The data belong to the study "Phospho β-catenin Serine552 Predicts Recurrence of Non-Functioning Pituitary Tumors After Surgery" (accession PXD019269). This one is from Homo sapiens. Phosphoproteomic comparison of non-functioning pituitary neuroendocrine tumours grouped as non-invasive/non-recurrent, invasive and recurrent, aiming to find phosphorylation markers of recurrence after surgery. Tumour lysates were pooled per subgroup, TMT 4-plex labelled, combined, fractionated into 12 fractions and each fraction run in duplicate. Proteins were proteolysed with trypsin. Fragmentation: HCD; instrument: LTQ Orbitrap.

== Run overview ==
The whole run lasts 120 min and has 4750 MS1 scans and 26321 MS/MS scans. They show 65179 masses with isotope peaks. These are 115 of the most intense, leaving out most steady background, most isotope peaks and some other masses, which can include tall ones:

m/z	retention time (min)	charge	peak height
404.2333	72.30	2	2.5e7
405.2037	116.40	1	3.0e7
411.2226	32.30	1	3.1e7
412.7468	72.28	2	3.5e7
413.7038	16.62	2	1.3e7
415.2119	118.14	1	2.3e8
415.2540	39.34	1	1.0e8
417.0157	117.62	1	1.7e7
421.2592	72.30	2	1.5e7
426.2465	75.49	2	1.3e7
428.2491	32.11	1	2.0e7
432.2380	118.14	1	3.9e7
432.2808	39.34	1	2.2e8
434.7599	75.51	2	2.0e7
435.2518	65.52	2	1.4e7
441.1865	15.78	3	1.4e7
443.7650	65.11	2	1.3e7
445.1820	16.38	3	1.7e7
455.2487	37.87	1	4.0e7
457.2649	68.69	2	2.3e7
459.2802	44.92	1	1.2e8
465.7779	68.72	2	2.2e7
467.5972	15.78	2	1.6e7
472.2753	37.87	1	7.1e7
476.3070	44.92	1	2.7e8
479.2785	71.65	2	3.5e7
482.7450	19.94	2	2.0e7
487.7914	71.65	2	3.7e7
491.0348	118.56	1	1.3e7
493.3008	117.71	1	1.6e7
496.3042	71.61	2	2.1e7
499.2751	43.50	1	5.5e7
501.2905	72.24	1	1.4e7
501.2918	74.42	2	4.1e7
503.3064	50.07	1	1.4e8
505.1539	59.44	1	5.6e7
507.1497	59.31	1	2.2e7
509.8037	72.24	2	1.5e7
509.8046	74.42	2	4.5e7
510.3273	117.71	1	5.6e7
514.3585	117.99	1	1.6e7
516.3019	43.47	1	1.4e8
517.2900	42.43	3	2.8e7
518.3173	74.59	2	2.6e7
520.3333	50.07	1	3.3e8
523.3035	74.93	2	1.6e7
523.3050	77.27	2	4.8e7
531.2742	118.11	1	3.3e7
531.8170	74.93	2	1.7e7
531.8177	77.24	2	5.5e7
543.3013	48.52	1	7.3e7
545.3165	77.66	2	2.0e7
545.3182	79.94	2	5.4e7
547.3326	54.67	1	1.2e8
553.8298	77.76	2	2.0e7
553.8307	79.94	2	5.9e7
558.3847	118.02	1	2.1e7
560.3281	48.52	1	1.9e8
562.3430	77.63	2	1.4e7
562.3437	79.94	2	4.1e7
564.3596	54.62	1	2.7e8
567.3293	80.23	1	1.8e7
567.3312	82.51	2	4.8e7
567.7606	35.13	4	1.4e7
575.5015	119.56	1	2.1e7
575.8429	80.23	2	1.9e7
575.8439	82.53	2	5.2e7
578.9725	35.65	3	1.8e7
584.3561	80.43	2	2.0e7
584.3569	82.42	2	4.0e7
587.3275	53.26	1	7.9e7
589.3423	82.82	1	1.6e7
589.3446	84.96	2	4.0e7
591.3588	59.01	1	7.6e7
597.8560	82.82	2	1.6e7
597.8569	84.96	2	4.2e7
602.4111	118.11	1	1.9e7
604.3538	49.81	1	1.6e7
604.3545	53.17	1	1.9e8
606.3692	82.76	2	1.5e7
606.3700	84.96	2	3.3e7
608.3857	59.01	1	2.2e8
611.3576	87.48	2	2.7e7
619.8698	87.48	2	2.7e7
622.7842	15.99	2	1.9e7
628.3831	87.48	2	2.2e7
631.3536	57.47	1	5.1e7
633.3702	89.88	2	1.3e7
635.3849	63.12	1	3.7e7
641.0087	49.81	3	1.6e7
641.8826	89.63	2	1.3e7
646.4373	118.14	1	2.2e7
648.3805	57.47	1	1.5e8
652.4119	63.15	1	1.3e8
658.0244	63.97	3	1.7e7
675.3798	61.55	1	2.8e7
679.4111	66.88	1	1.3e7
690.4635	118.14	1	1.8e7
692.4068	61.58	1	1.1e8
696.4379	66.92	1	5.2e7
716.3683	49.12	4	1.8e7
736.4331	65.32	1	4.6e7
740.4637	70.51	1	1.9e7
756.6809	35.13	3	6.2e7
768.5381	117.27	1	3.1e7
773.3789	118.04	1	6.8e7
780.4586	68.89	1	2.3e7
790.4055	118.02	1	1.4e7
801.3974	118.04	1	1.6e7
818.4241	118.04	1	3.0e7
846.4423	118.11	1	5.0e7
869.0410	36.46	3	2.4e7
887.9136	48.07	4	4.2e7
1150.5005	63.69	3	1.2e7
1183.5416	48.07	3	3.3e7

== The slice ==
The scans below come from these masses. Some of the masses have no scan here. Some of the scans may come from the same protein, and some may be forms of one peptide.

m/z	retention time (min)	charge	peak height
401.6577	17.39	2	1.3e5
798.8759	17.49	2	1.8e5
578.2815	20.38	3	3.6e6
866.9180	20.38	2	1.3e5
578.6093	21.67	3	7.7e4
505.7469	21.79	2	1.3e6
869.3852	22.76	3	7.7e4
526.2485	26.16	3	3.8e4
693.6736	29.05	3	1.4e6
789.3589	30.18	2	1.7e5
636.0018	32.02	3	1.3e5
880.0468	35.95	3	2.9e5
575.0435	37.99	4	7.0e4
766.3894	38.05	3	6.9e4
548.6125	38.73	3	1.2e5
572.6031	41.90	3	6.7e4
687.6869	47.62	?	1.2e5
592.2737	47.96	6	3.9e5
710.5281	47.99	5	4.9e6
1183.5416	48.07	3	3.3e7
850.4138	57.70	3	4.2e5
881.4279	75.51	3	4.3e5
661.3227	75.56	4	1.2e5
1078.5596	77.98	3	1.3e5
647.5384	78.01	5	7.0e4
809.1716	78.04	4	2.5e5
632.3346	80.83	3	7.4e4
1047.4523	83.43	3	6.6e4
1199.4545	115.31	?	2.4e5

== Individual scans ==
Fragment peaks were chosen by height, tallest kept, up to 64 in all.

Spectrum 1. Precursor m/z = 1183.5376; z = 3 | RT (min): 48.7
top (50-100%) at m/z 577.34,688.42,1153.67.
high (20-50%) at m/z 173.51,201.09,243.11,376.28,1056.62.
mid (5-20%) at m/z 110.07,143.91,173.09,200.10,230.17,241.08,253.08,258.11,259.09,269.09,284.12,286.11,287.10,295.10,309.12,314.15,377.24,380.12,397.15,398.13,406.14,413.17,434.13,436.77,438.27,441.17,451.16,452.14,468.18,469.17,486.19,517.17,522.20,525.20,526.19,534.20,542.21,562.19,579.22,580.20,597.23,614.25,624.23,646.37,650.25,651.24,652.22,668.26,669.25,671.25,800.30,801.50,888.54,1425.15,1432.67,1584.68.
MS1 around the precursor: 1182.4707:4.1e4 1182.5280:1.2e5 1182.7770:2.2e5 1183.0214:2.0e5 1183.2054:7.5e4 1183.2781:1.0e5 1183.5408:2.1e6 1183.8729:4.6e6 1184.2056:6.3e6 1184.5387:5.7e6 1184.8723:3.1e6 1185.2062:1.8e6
What it could be:
1. AEGNNQAPGEEEEEEEEATNTHPPASLPSQK[+229.1629]	very likely, 90%
Assigned peaks: 376.28 y1, 688.42 y4, 801.50 y5, 888.54 y6, 1056.62 y8, 1153.67 y9, 577.34 y9^2, 1432.67 y24^2, 201.09 b2, 258.11 b3, 486.19 b5, 614.25 b6, 468.18 b5-H2O, 469.17 b5-NH3, 597.23 b6-NH3, 668.26 b7-NH3, 173.09 a2, 200.10 internal-QA, 241.08 internal-EE-H2O, 243.11 internal-NQ, 259.09 internal-EE, 284.12 internal-PGE, 286.11 internal-GNN, 314.15 internal-NQA, 413.17 internal-PGEE, 542.21 internal-PGEEE, 671.25 internal-PGEEEE, 110.07 imm H, 230.17 intact tag

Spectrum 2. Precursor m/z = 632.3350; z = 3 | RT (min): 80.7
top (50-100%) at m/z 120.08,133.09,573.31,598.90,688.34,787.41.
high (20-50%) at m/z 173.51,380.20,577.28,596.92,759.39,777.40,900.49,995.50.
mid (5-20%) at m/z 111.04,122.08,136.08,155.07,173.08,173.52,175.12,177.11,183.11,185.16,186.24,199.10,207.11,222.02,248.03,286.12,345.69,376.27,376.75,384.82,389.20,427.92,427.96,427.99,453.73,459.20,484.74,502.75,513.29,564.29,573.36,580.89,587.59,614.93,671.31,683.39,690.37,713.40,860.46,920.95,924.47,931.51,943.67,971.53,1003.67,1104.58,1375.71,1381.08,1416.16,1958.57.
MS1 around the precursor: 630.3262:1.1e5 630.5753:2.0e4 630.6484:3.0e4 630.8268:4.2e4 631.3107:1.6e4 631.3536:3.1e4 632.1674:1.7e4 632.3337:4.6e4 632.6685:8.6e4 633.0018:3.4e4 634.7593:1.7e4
What it could be:
1. [+229.1629]-AM[+15.9949]ELSFALVN[+0.9840]GNNIR	near certain, 99%
Assigned peaks: 175.12 y1, 573.31 y5, 688.34 y6, 787.41 y7, 900.49 y8, 971.53 y9, 577.28 b3, 690.37 b4, 777.40 b5, 924.47 b6, 995.50 b7, 671.31 y6-NH3, 513.29 b3-CH4SO, 713.40 b5-CH4SO, 759.39 b5-H2O, 931.51 b7-CH4SO, 286.12 internal-GNN, 120.08 imm F

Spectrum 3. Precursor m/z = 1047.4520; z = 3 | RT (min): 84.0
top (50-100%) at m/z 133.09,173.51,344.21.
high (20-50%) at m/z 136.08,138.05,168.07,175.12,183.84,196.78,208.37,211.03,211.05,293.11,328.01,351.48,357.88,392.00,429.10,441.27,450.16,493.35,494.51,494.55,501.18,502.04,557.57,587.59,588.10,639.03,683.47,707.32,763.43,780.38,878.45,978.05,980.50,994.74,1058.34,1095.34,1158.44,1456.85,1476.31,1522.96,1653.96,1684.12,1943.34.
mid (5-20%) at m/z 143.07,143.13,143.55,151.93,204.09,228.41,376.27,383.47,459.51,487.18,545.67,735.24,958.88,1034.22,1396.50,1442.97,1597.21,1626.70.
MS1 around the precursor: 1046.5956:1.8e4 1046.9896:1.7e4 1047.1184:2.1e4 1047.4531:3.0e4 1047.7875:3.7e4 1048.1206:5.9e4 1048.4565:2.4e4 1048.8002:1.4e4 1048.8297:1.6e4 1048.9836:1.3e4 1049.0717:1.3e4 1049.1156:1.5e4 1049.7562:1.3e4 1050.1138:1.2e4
What it could be:
1. [+229.1629]-NPPPQDY[+79.9663]ESDDDSYEVLDLTEYAR	toss-up, 40%
2. [+229.1629]-NPPPQDYESDDDSY[+79.9663]EVLDLTEYAR	long shot, 35%
3. [+229.1629]-NPPPQDYES[+79.9663]DDDSYEVLDLTEYAR	long shot, 10%
4. [+229.1629]-NPPPQDYESDDDS[+79.9663]YEVLDLTEYAR	long shot, 5%
The site of the modification is ambiguous.
Assigned peaks, assuming the first: 175.12 y1, 980.50 y8, 344.21 b1, 441.27 b2, 763.43 b5, 136.08 imm Y

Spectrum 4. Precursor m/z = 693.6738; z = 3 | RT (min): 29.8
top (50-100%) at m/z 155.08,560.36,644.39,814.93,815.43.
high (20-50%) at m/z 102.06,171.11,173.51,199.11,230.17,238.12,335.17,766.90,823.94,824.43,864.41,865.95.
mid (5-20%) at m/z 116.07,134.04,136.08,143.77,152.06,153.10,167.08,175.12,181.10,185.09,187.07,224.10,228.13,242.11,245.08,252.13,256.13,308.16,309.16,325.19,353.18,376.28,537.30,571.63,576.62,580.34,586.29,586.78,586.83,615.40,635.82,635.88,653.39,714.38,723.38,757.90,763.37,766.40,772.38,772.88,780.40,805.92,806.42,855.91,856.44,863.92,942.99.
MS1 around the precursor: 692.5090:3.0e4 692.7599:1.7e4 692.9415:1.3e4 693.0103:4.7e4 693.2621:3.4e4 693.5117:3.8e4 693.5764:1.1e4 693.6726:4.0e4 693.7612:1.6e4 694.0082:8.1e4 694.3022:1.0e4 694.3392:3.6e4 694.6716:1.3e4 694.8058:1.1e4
What it could be: no reliable match

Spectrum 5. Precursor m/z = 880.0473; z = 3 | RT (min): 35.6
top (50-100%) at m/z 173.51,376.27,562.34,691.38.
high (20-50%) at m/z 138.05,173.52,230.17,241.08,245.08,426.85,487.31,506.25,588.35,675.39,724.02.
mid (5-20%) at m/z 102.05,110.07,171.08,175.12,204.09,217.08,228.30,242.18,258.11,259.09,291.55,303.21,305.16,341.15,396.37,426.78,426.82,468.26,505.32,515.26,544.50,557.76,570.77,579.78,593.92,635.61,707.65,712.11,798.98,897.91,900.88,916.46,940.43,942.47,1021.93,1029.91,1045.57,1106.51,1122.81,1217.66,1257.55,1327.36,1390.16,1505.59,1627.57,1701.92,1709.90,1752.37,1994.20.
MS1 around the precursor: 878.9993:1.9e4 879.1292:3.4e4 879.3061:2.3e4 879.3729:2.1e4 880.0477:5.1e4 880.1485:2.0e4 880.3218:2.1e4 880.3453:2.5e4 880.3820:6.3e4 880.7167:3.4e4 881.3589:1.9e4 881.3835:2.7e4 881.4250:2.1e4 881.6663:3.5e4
What it could be:
1. [+229.1629]-TGVTSTS[+79.9663]DSEEEGDDQEGEK[+229.1629]	toss-up, 50%
2. [+229.1629]-TGVTST[+79.9663]SDSEEEGDDQEGEK[+229.1629]	long shot, 25%
3. [+229.1629]-TGVTSTSDS[+79.9663]EEEGDDQEGEK[+229.1629]	long shot, 15%
4. anything else	long shot, 10%
The site of the modification is ambiguous.
Assigned peaks, assuming the first: 376.27 y1, 505.32 y2, 562.34 y3, 691.38 y4, 1106.51 y8, 487.31 b3, 588.35 b4, 675.39 b5, 916.46 y6-H2O, 102.05 imm E, 230.17 intact tag

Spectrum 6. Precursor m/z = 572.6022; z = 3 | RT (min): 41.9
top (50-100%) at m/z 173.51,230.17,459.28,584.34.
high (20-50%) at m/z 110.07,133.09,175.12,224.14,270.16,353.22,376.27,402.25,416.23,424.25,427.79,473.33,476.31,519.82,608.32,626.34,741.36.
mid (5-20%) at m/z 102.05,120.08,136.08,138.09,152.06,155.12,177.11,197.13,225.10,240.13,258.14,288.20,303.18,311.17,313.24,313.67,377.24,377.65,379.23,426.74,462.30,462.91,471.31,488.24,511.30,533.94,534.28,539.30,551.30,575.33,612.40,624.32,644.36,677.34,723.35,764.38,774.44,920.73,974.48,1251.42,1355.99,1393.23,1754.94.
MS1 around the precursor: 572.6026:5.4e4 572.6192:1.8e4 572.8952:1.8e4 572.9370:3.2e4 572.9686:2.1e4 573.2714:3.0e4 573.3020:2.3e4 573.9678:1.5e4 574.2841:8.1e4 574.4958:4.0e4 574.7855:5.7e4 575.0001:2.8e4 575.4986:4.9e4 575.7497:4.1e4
What it could be:
1. [+229.1629]-FSSGSS[+79.9663]IDSHVQR	likely, 65%
2. [+229.1629]-FSSGS[+79.9663]SIDSHVQR	long shot, 30%
The site of the modification is ambiguous.
Assigned peaks, assuming the first: 175.12 y1, 303.18 y2, 402.25 y3, 539.30 y4, 270.16 y4^2, 626.34 y5, 313.67 y5^2, 741.36 y6, 377.24 b1, 551.30 b3, 608.32 b4, 723.35 y6-H2O, 677.34 b5-H2O, 764.38 b6-H3PO4, 110.07 imm H, 120.08 imm F, 230.17 intact tag

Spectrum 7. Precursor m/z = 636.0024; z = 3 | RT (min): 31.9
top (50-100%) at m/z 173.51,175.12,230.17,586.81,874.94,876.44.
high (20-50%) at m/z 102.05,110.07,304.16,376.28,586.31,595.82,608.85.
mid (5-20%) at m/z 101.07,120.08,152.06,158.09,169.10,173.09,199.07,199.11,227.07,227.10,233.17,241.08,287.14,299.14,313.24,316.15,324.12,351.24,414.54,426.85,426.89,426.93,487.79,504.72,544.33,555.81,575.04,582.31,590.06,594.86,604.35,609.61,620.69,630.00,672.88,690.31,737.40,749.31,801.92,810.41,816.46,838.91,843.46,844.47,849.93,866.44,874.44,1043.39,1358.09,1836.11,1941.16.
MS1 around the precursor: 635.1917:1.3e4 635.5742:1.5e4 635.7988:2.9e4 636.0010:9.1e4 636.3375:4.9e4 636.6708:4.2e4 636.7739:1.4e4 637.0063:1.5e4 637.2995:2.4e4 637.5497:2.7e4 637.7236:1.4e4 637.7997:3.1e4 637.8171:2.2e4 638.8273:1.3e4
What it could be:
1. [+229.1629]-GGK[+229.1629]SGELEQEEER	near certain, 99%
Assigned peaks: 175.12 y1, 304.16 y2, 690.31 y5, 810.41 y12^2, 351.24 b3^2, 487.79 b6^2, 544.33 b7^2, 608.85 b8^2, 672.88 b9^2, 737.40 b10^2, 801.92 b11^2, 866.44 b12^2, 158.09 y1-NH3, 287.14 y2-NH3, 630.00 p-H2O^3, 101.07 imm Q, 102.05 imm E, 230.17 intact tag

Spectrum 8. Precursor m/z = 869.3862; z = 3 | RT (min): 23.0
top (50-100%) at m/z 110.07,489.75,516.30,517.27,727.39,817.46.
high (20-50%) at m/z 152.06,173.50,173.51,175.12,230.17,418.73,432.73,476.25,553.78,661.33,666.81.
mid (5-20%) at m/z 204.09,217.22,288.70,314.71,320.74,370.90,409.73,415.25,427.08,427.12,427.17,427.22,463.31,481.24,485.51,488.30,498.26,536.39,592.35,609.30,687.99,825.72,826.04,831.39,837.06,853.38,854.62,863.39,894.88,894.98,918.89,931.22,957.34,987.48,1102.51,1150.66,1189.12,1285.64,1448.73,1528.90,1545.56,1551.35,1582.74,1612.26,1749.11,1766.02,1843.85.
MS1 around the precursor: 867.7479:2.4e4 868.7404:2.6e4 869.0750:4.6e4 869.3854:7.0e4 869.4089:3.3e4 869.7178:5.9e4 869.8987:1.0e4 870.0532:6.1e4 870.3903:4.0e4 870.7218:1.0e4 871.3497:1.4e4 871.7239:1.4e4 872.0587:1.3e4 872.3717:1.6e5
What it could be:
1. [+229.1629]-GQTPNHNQQDGDSGS[+79.9663]LGSPSASR	toss-up, 50%
2. [+229.1629]-GQTPNHNQQDGDSGSLGS[+79.9663]PSASR	long shot, 25%
3. [+229.1629]-GQTPNHNQQDGDS[+79.9663]GSLGSPSASR	long shot, 20%
The site of the modification is ambiguous.
Assigned peaks, assuming the first: 175.12 y1, 517.27 y5, 661.33 y7, 415.25 b2, 516.30 b3, 727.39 b5, 432.73 b6^2, 489.75 b7^2, 553.78 b8^2, 987.48 y11-H3PO4, 1102.51 y12-H3PO4, 481.24 b7-NH3^2, 609.30 b9-NH3^2, 666.81 b10-NH3^2, 488.30 a3, 863.39 p-H2O^3, 427.08 internal-DSGS[+79.9663], 110.07 imm H, 230.17 intact tag

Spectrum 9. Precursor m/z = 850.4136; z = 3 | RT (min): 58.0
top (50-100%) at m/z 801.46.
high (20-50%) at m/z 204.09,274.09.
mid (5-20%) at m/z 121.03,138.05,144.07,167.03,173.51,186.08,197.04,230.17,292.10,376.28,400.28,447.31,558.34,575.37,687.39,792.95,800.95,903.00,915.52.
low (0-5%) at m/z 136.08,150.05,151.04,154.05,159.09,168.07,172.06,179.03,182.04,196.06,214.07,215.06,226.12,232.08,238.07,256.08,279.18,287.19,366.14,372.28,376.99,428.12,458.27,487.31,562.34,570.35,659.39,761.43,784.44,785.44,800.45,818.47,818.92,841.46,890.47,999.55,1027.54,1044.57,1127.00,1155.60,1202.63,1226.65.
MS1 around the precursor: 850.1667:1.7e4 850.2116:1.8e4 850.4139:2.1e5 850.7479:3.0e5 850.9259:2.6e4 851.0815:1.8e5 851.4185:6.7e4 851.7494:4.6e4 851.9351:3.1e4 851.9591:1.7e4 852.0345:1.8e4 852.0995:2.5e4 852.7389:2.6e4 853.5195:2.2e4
What it could be:
1. [+229.1629]-GLS[+947.3230]AEPGWQAK[+229.1629]	very likely, 90%
Assigned peaks: 376.28 y1, 447.31 y2, 575.37 y3, 818.47 y5, 915.52 y6, 458.27 y6^2, 1044.57 y7, 1202.63 y9, 287.19 b1, 400.28 b2, 487.31 b3, 558.34 b4, 687.39 b5, 784.44 b6, 841.46 b7, 1027.54 b8, 1155.60 b9, 372.28 a2, 659.39 a5, 999.55 a8, 138.05 HexNAc fragment oxonium, 144.07 HexNAc fragment oxonium, 168.07 HexNAc-2H2O oxonium, 186.08 HexNAc-H2O oxonium, 204.09 HexNAc oxonium, 274.09 NeuAc-H2O oxonium, 292.10 NeuAc oxonium, 366.14 HexHexNAc oxonium, 903.00 Y1^2, 159.09 imm W, 230.17 intact tag

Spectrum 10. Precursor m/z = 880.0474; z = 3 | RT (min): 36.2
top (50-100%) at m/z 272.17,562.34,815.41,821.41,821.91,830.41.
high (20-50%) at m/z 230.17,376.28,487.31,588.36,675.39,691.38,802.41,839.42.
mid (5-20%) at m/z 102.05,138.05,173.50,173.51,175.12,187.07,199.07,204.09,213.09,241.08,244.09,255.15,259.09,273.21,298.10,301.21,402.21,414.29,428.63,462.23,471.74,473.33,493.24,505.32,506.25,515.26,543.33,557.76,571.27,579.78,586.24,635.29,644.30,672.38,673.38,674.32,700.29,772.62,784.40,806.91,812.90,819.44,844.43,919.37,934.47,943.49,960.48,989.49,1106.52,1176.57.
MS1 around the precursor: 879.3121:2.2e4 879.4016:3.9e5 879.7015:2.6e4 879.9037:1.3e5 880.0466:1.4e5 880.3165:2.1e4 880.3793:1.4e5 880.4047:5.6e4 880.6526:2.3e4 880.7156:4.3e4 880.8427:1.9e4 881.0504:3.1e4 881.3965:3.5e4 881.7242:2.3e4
What it could be:
1. [+229.1629]-TGVTSTS[+79.9663]DSEEEGDDQEGEK[+229.1629]	toss-up, 45%
2. [+229.1629]-TGVTST[+79.9663]SDSEEEGDDQEGEK[+229.1629]	toss-up, 40%
3. [+229.1629]-TGVTSTSDS[+79.9663]EEEGDDQEGEK[+229.1629]	long shot, 10%
The site of the modification is ambiguous.
Assigned peaks, assuming the first: 376.28 y1, 505.32 y2, 562.34 y3, 691.38 y4, 819.44 y5, 934.47 y6, 1106.52 y8, 487.31 b3, 588.36 b4, 675.39 b5, 673.38 y4-H2O, 802.41 y5-NH3, 960.48 b8-H3PO4, 1176.57 b10-H3PO4, 102.05 imm E, 230.17 intact tag

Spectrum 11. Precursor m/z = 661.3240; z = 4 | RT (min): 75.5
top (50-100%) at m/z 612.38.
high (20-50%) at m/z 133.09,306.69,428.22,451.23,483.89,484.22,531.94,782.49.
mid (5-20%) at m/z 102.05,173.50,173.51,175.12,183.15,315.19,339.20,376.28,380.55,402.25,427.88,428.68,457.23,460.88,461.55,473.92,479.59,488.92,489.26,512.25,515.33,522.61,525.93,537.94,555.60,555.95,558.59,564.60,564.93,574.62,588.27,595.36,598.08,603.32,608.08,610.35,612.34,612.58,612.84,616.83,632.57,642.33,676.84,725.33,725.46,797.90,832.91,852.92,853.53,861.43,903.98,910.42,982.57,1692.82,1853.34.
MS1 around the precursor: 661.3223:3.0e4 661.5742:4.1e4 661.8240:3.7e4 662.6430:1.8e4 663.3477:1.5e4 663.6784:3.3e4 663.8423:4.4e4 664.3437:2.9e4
What it could be:
1. [+229.1629]-GWRPS[+79.9663]S[+79.9663]REDSLEAGLPLQVR	long shot, 35%
2. [+229.1629]-GWRPSS[+79.9663]REDS[+79.9663]LEAGLPLQVR	long shot, 35%
3. [+229.1629]-GWRPS[+79.9663]SREDS[+79.9663]LEAGLPLQVR	long shot, 30%
The site of the modification is ambiguous.
Assigned peaks, assuming the first: 175.12 y1, 402.25 y3, 515.33 y4, 612.38 y5, 306.69 y5^2, 725.46 y6, 782.49 y7, 853.53 y8, 982.57 y9, 315.19 b3^2, 595.36 y5-NH3, 612.34 b3-NH3, 725.33 b10-H3PO4^2, 910.42 b14-H3PO4^2, 339.20 internal-PLQ, 102.05 imm E

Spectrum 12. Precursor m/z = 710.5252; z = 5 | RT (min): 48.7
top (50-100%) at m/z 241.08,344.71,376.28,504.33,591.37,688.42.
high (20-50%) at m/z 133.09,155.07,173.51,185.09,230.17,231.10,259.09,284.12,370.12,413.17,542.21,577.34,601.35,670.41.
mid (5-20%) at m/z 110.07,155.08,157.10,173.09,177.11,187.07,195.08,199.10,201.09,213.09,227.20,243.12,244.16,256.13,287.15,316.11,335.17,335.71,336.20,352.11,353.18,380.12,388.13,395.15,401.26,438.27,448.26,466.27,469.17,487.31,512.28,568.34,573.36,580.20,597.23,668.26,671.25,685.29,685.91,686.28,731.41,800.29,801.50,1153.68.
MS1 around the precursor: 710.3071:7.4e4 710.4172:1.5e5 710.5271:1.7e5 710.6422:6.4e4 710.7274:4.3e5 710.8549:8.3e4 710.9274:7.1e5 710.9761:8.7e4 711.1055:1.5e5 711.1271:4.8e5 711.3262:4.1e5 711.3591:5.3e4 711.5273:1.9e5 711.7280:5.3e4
Same neutral mass as scan 1, at another charge and at about the same time. Recurring here: that scan's b2, y1, y4, y5, y9 and y9^2.
What it could be:
1. AEGNNQAPGEEEEEEEEATNTHPPASLPSQK[+229.1629]	very likely, 90%
Assigned peaks: 376.28 y1, 504.33 y2, 591.37 y3, 688.42 y4, 344.71 y4^2, 801.50 y5, 401.26 y5^2, 1153.68 y9, 577.34 y9^2, 201.09 b2, 685.29 b7, 487.31 y2-NH3, 244.16 y2-NH3^2, 573.36 y3-H2O, 670.41 y4-H2O, 335.71 y4-H2O^2, 336.20 y4-NH3^2, 568.34 y9-H2O^2, 469.17 b5-NH3, 597.23 b6-NH3, 668.26 b7-NH3, 173.09 a2, 155.08 internal-PG, 157.10 internal-PS-CO, 185.09 internal-PS, 187.07 internal-EG, 231.10 internal-EE-CO, 241.08 internal-EE-H2O, 256.13 internal-PAS, 259.09 internal-EE, 284.12 internal-PGE, 316.11 internal-GEE, 353.18 internal-PPAS, 370.12 internal-EEE-H2O, 388.13 internal-EEE, 413.17 internal-PGEE, 466.27 internal-PPASL, 542.21 internal-PGEEE, 671.25 internal-PGEEEE, 110.07 imm H, 230.17 intact tag

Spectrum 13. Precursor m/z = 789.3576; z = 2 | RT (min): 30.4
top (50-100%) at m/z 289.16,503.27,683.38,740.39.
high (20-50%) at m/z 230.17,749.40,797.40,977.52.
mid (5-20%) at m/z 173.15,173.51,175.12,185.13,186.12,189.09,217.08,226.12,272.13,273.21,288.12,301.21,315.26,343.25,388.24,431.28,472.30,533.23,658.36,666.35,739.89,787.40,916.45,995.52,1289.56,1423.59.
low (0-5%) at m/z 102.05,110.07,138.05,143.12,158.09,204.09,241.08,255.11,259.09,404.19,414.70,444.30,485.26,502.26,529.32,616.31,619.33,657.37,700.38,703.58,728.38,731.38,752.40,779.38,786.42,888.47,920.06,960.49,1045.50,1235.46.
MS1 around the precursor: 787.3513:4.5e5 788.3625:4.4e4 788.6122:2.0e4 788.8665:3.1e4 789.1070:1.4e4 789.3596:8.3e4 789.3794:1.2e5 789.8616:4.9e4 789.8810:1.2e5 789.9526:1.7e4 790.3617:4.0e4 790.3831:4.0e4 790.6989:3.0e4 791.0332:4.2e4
What it could be:
1. [+229.1629]-LEGQ[+0.9840]EEEEDNR	near certain, 98%
Assigned peaks: 175.12 y1, 289.16 y2, 404.19 y3, 533.23 y4, 1235.46 y10, 343.25 b1, 472.30 b2, 529.32 b3, 658.36 b4, 787.40 b5, 916.45 b6, 1045.50 b7, 1289.56 b9, 158.09 y1-NH3, 272.13 y2-NH3, 315.26 a1, 444.30 a2, 102.05 imm E, 230.17 intact tag

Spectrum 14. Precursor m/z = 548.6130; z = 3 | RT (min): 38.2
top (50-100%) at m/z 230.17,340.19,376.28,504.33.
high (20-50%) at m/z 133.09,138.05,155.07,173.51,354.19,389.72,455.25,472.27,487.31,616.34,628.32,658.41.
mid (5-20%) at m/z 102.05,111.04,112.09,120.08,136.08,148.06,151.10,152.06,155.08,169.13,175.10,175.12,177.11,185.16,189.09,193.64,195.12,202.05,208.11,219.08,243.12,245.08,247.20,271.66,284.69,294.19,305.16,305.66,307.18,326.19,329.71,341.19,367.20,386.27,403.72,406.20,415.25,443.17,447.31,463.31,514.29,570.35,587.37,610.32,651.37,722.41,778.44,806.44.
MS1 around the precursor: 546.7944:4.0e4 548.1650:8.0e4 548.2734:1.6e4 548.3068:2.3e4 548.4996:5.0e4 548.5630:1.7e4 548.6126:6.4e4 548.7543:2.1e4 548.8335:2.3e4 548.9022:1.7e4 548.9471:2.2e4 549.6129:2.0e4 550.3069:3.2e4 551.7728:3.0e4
What it could be:
1. [+229.1629]-GQGSS[+79.9663]PVAM[+15.9949]QK[+229.1629]	likely, 80%
2. [+229.1629]-GQGS[+79.9663]SPVAM[+15.9949]QK[+229.1629]	long shot, 15%
The site of the modification is ambiguous.
Assigned peaks, assuming the first: 376.28 y1, 504.33 y2, 651.37 y3, 326.19 y3^2, 722.41 y4, 415.25 b2, 472.27 b3, 487.31 y2-NH3, 587.37 y3-CH4SO, 294.19 y3-CH4SO^2, 658.41 y4-CH4SO, 455.25 b3-NH3, 628.32 b5-H3PO4, 230.17 intact tag

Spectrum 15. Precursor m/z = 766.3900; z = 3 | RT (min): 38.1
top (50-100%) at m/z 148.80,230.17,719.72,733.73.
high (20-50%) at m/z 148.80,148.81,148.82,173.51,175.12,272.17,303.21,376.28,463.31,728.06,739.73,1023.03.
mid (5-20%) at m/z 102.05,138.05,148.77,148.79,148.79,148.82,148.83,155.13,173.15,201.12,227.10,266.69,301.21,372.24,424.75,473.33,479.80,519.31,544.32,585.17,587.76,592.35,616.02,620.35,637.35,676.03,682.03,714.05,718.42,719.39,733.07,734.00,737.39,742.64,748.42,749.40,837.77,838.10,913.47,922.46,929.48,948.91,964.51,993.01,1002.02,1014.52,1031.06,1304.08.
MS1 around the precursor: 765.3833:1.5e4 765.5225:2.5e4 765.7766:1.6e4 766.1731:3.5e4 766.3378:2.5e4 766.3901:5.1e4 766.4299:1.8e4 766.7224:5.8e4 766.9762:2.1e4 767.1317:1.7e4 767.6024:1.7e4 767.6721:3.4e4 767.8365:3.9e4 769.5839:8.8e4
What it could be:
1. [+229.1629]-IK[+229.1629]EEEEGAEASARS[+79.9663]PR	very likely, 85%
2. anything else	long shot, 15%
Assigned peaks: 175.12 y1, 272.17 y2, 479.80 b4^2, 544.32 b5^2, 737.39 b9^2, 964.51 b14-H3PO4^2, 733.73 p-H3PO4^3, 102.05 imm E, 230.17 intact tag

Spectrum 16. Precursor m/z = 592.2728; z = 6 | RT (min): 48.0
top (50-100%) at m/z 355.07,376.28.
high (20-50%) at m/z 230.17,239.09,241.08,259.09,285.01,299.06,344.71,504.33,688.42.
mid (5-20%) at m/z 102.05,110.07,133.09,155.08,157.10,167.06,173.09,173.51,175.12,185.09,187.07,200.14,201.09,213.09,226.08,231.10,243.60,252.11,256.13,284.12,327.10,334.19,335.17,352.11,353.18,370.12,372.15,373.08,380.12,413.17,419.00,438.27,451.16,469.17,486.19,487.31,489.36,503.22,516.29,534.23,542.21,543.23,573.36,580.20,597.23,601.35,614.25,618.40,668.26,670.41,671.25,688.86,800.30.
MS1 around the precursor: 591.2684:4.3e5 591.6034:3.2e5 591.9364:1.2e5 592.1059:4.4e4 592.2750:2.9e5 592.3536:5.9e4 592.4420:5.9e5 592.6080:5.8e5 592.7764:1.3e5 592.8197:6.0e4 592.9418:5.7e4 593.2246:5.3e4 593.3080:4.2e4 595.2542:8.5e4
The same neutral mass as scan 1, in a different charge state. Shared peaks include scan 1's b2, b5, b6, y1 and y4.
What it could be:
1. AEGNNQAPGEEEEEEEEATNTHPPASLPSQK[+229.1629]	toss-up, 60%
2. anything else	toss-up, 40%
Assigned peaks: 376.28 y1, 504.33 y2, 688.42 y4, 344.71 y4^2, 201.09 b2, 372.15 b4, 486.19 b5, 614.25 b6, 487.31 y2-NH3, 573.36 y3-H2O, 670.41 y4-H2O, 469.17 b5-NH3, 597.23 b6-NH3, 668.26 b7-NH3, 173.09 a2, 256.13 internal-PAS, 284.12 internal-PGE, 353.18 internal-PPAS, 413.17 internal-PGEE, 542.21 internal-PGEEE, 671.25 internal-PGEEEE, 102.05 imm E, 110.07 imm H, 230.17 intact tag

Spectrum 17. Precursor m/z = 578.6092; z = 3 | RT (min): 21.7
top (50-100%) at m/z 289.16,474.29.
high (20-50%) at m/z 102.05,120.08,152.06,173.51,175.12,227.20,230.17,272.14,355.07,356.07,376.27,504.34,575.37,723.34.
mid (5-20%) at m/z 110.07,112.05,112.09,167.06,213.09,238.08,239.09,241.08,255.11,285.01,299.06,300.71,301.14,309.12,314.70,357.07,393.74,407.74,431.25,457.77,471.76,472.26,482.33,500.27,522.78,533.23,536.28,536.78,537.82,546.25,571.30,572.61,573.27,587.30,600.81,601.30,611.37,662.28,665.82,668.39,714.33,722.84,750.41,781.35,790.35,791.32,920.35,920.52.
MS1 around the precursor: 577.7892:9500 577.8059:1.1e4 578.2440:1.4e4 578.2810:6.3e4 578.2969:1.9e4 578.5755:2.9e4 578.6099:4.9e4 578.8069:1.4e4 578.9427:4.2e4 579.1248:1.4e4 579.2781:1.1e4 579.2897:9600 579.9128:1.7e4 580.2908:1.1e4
Relative to scan 13, this peptide measures about 156.11 Da heavier. The peaks in common include that scan's y1, y2 and y4.
What it could be:
1. [+229.1629]-RLEGQ[+0.9840]EEEEDNR	near certain, 98%
Assigned peaks: 175.12 y1, 289.16 y2, 533.23 y4, 662.28 y5, 791.32 y6, 920.35 y7, 314.70 b3^2, 407.74 b5^2, 472.26 b6^2, 536.78 b7^2, 601.30 b8^2, 665.82 b9^2, 723.34 b10^2, 272.14 y2-NH3, 482.33 b2-NH3, 611.37 b3-NH3, 668.39 b4-NH3, 714.33 b10-H2O^2, 572.61 p-H2O^3, 102.05 imm E, 112.09 imm R-NH3, 230.17 intact tag

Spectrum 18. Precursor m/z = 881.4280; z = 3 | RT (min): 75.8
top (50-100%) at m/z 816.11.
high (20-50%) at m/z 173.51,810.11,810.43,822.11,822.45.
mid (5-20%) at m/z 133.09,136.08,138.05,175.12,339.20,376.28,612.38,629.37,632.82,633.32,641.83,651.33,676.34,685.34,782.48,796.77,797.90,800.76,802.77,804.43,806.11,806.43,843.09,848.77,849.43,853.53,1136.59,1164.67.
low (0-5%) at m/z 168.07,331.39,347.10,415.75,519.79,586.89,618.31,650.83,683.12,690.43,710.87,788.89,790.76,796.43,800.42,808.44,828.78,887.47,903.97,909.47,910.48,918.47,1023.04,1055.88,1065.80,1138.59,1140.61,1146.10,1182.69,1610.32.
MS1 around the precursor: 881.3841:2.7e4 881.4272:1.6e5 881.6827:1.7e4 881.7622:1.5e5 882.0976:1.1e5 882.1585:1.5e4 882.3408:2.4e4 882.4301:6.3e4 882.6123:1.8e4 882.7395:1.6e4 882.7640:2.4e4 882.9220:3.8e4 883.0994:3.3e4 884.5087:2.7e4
What it could be:
1. [+229.1629]-GWRPSS[+79.9663]REDS[+79.9663]LEAGLPLQVR	toss-up, 50%
2. [+229.1629]-GWRPS[+79.9663]SREDS[+79.9663]LEAGLPLQVR	toss-up, 40%
The site of the modification is ambiguous.
Assigned peaks, assuming the first: 175.12 y1, 612.38 y5, 782.48 y7, 853.53 y8, 629.37 b3, 1164.67 y11-H3PO4, 796.43 b5-NH3, 519.79 b7-H3PO4^2, 641.83 b9-H3PO4^2, 848.77 p-H3PO4^3

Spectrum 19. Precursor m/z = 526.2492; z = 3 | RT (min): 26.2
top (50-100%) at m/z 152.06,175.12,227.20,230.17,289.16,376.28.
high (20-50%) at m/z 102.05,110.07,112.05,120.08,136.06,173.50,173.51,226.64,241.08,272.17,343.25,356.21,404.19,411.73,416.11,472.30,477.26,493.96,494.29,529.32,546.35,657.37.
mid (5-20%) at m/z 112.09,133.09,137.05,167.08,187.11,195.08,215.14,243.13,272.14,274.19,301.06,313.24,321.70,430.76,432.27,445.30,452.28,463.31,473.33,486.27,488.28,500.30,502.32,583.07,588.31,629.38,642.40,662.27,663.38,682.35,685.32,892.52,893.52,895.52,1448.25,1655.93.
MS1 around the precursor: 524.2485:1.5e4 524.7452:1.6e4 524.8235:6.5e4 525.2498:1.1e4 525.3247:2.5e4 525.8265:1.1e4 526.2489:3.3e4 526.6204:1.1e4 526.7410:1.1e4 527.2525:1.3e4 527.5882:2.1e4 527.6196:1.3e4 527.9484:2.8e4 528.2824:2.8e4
Compared with scan 13, the neutral mass is about 0.97 Da lighter. The peaks in common include that scan's b1, b2, b3, y1, y2 and y3. Moved by the same mass: scan 13's b4 to 657.37.
What it could be:
1. [+229.1629]-LEGQEEEEDNR	near certain, 99%
Assigned peaks: 175.12 y1, 289.16 y2, 404.19 y3, 662.27 y5, 343.25 b1, 472.30 b2, 529.32 b3, 657.37 b4, 272.14 y2-NH3, 629.38 a4, 102.05 imm E, 112.09 imm R-NH3, 230.17 intact tag

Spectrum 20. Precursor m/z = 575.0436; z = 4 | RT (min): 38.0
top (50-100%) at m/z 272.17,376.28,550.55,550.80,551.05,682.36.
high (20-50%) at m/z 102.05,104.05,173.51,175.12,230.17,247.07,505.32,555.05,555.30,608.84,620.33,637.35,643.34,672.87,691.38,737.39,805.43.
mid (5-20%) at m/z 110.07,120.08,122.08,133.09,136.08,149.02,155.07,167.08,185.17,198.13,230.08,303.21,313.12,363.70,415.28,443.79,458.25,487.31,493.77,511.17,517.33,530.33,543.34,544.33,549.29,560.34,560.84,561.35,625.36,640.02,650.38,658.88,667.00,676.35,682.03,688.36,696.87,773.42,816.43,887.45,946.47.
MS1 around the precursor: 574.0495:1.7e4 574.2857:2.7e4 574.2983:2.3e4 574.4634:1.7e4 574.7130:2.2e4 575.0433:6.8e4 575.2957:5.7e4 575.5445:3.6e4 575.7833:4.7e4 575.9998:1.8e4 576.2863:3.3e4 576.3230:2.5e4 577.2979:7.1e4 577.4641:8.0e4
Same neutral mass as scan 15, at another charge and at about the same time. Shared peaks include that scan's b5^2, b9^2, y1 and y2.
What it could be:
1. [+229.1629]-IK[+229.1629]EEEEGAEASARS[+79.9663]PR	very likely, 90%
2. [+229.1629]-IK[+229.1629]EEEEGAEAS[+79.9663]ARSPR	long shot, 5%
The site of the modification is ambiguous.
Assigned peaks, assuming the first: 175.12 y1, 272.17 y2, 415.28 b3^2, 544.33 b5^2, 608.84 b6^2, 637.35 b7^2, 672.87 b8^2, 737.39 b9^2, 816.43 b11^2, 620.33 b13^3, 363.70 y7-H3PO4^2, 550.55 p-H3PO4^4, 102.05 imm E, 230.17 intact tag, 550.80 p-H3PO4^4 M+1, 551.05 p-H3PO4^4 M+2

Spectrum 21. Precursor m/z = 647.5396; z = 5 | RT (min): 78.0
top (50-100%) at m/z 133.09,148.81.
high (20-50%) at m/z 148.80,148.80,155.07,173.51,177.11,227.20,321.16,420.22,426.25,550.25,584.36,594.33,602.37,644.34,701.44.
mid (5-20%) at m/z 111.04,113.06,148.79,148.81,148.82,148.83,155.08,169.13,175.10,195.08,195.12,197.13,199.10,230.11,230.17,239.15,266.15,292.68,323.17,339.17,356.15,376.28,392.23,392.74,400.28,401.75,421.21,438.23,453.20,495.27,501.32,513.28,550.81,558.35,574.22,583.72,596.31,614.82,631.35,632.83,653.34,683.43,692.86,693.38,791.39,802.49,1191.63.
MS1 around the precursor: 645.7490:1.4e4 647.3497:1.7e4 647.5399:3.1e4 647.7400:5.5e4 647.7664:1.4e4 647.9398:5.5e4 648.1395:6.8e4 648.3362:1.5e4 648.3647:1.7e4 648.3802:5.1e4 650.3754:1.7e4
What it could be:
1. [+229.1629]-AVTTVTQSTPVPGPSVPPPEELQVS[+79.9663]PGPR	very likely, 90%
Assigned peaks: 426.25 y4, 791.39 y14^2, 400.28 b2, 501.32 b3, 602.37 b4, 701.44 b5, 802.49 b6, 495.27 y5-H3PO4, 594.33 y6-H3PO4, 644.34 y12-H3PO4^2, 692.86 y13-H3PO4^2, 584.36 b4-H2O, 683.43 b5-H2O, 339.17 internal-PGPS, 356.15 internal-PEE, 421.21 internal-PPPE, 438.23 internal-PGPSV, 453.20 internal-PPEE, 550.25 internal-PPPEE, 230.17 intact tag

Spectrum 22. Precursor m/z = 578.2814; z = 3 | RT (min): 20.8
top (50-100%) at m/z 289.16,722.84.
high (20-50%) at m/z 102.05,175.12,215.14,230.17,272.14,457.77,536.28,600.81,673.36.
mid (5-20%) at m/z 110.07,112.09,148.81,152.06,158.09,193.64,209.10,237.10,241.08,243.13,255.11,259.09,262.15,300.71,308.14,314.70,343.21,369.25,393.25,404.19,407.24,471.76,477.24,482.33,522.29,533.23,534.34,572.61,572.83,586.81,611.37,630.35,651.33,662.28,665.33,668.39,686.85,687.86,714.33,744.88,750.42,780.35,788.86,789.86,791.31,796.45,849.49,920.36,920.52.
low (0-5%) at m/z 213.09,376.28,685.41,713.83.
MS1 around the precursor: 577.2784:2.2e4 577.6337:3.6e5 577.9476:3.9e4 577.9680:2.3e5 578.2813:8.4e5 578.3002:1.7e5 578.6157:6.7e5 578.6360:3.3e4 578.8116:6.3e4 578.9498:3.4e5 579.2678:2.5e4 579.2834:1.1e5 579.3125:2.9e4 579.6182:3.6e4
Relative to scan 17, the neutral mass is about 0.98 Da lighter. Recurring here: scan 17's b3^2, y1, y2, y4, y5, y6 and y7. Moved by the same mass, divided by the ion's charge: that scan's b5^2 to 407.24, b6^2 to 471.76, b7^2 to 536.28, b8^2 to 600.81, b9^2 to 665.33.
What it could be:
1. [+229.1629]-RLEGQEEEEDNR	near certain, 99%
Assigned peaks: 175.12 y1, 289.16 y2, 404.19 y3, 533.23 y4, 662.28 y5, 791.31 y6, 920.36 y7, 193.64 b1^2, 314.70 b3^2, 685.41 b4, 343.21 b4^2, 407.24 b5^2, 471.76 b6^2, 536.28 b7^2, 600.81 b8^2, 665.33 b9^2, 722.84 b10^2, 158.09 y1-NH3, 272.14 y2-NH3, 482.33 b2-NH3, 611.37 b3-NH3, 668.39 b4-NH3, 796.45 b5-NH3, 713.83 b10-H2O^2, 714.33 b10-NH3^2, 572.61 p-NH3^3, 215.14 internal-LE-CO, 241.08 internal-EE-H2O, 243.13 internal-LE, 259.09 internal-EE, 102.05 imm E, 112.09 imm R-NH3, 230.17 intact tag

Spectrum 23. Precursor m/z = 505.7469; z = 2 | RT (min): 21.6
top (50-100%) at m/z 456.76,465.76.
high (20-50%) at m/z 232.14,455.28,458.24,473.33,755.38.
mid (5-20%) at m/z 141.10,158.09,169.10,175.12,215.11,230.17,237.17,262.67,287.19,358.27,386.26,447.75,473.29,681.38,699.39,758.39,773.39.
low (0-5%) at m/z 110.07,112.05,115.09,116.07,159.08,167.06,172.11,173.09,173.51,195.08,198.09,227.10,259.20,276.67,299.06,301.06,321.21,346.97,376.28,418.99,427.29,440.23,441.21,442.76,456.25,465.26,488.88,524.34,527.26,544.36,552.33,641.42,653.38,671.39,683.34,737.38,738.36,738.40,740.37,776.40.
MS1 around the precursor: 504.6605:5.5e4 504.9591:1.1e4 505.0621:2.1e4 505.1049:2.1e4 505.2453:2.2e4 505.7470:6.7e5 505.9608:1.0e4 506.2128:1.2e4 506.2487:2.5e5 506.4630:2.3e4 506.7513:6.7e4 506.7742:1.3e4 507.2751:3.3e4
What it could be:
1. [+229.1629]-GVS[+79.9663]PEGR	near certain, 99%
Assigned peaks: 175.12 y1, 232.14 y2, 458.24 y4, 287.19 b1, 386.26 b2, 158.09 y1-NH3, 215.11 y2-NH3, 440.23 y4-H2O, 441.21 y4-NH3, 527.26 y5-H3PO4, 455.28 b3-H3PO4, 552.33 b4-H3PO4, 681.38 b5-H3PO4, 738.40 b6-H3PO4, 259.20 a1, 358.27 a2, 456.76 p-H3PO4^2, 227.10 internal-PE, 230.17 intact tag

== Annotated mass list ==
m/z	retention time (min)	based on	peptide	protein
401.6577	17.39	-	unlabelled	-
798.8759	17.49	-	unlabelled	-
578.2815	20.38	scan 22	[+229.1629]-RLEGQEEEEDNR	CHGA
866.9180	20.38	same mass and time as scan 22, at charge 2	[+229.1629]-RLEGQEEEEDNR	CHGA
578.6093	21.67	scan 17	[+229.1629]-RLEGQ[+0.9840]EEEEDNR	CHGA
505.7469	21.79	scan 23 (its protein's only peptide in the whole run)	[+229.1629]-GVS[+79.9663]PEGR	AJM1 (rests on one peptide)
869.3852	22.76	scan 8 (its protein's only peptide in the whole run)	[+229.1629]-GQTPNHNQQDGDSGS[+79.9663]LGSPSASR (site uncertain)	SMPD3 (rests on one peptide)
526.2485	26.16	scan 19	[+229.1629]-LEGQEEEEDNR	CHGA
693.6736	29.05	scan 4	unlabelled	-
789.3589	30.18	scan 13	[+229.1629]-LEGQ[+0.9840]EEEEDNR	CHGA
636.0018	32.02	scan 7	[+229.1629]-GGK[+229.1629]SGELEQEEER	CHGA
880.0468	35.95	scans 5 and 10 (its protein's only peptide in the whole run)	[+229.1629]-TGVTSTS[+79.9663]DSEEEGDDQEGEK[+229.1629] (site uncertain)	PSIP1 (rests on one peptide)
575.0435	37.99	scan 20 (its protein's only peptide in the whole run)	[+229.1629]-IK[+229.1629]EEEEGAEASARS[+79.9663]PR (site uncertain)	PGR (rests on one peptide)
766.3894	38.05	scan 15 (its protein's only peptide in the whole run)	[+229.1629]-IK[+229.1629]EEEEGAEASARS[+79.9663]PR	PGR (rests on one peptide)
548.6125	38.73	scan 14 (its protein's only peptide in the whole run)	[+229.1629]-GQGSS[+79.9663]PVAM[+15.9949]QK[+229.1629] (site uncertain)	VCL (rests on one peptide)
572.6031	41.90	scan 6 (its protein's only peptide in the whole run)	[+229.1629]-FSSGSS[+79.9663]IDSHVQR (site uncertain)	SGSM2 (rests on one peptide)
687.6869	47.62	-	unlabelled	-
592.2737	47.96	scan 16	AEGNNQAPGEEEEEEEEATNTHPPASLPSQK[+229.1629] (uncertain)	CHGA, if the peptide is right
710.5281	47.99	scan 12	AEGNNQAPGEEEEEEEEATNTHPPASLPSQK[+229.1629]	CHGA
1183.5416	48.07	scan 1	AEGNNQAPGEEEEEEEEATNTHPPASLPSQK[+229.1629]	CHGA
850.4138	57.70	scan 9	[+229.1629]-GLS[+947.3230]AEPGWQAK[+229.1629]	CHGA
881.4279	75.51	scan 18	[+229.1629]-GWRPSS[+79.9663]REDS[+79.9663]LEAGLPLQVR (site uncertain)	CHGA
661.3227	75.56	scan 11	[+229.1629]-GWRPS[+79.9663]S[+79.9663]REDSLEAGLPLQVR (site uncertain)	CHGA
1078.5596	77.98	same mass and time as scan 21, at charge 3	[+229.1629]-AVTTVTQSTPVPGPSVPPPEELQVS[+79.9663]PGPR	HCFC1
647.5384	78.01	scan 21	[+229.1629]-AVTTVTQSTPVPGPSVPPPEELQVS[+79.9663]PGPR	HCFC1
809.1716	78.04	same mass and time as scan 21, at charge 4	[+229.1629]-AVTTVTQSTPVPGPSVPPPEELQVS[+79.9663]PGPR	HCFC1
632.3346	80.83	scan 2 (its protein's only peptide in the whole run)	[+229.1629]-AM[+15.9949]ELSFALVN[+0.9840]GNNIR	AP1G1 (rests on one peptide)
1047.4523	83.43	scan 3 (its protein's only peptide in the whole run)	[+229.1629]-NPPPQDY[+79.9663]ESDDDSYEVLDLTEYAR (site uncertain)	FUNDC1 (rests on one peptide)
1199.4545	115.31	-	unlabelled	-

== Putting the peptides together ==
- Scans 1, 7, 9, 11, 12, 13, 17, 18, 19 and 22: 6 peptides of Chromogranin-A (CHGA, P10645). These scans cover residues 163-193, 216-226, 319-331, 357-368 and 393-412 of its 457 residues. Scan 16 may belong here too.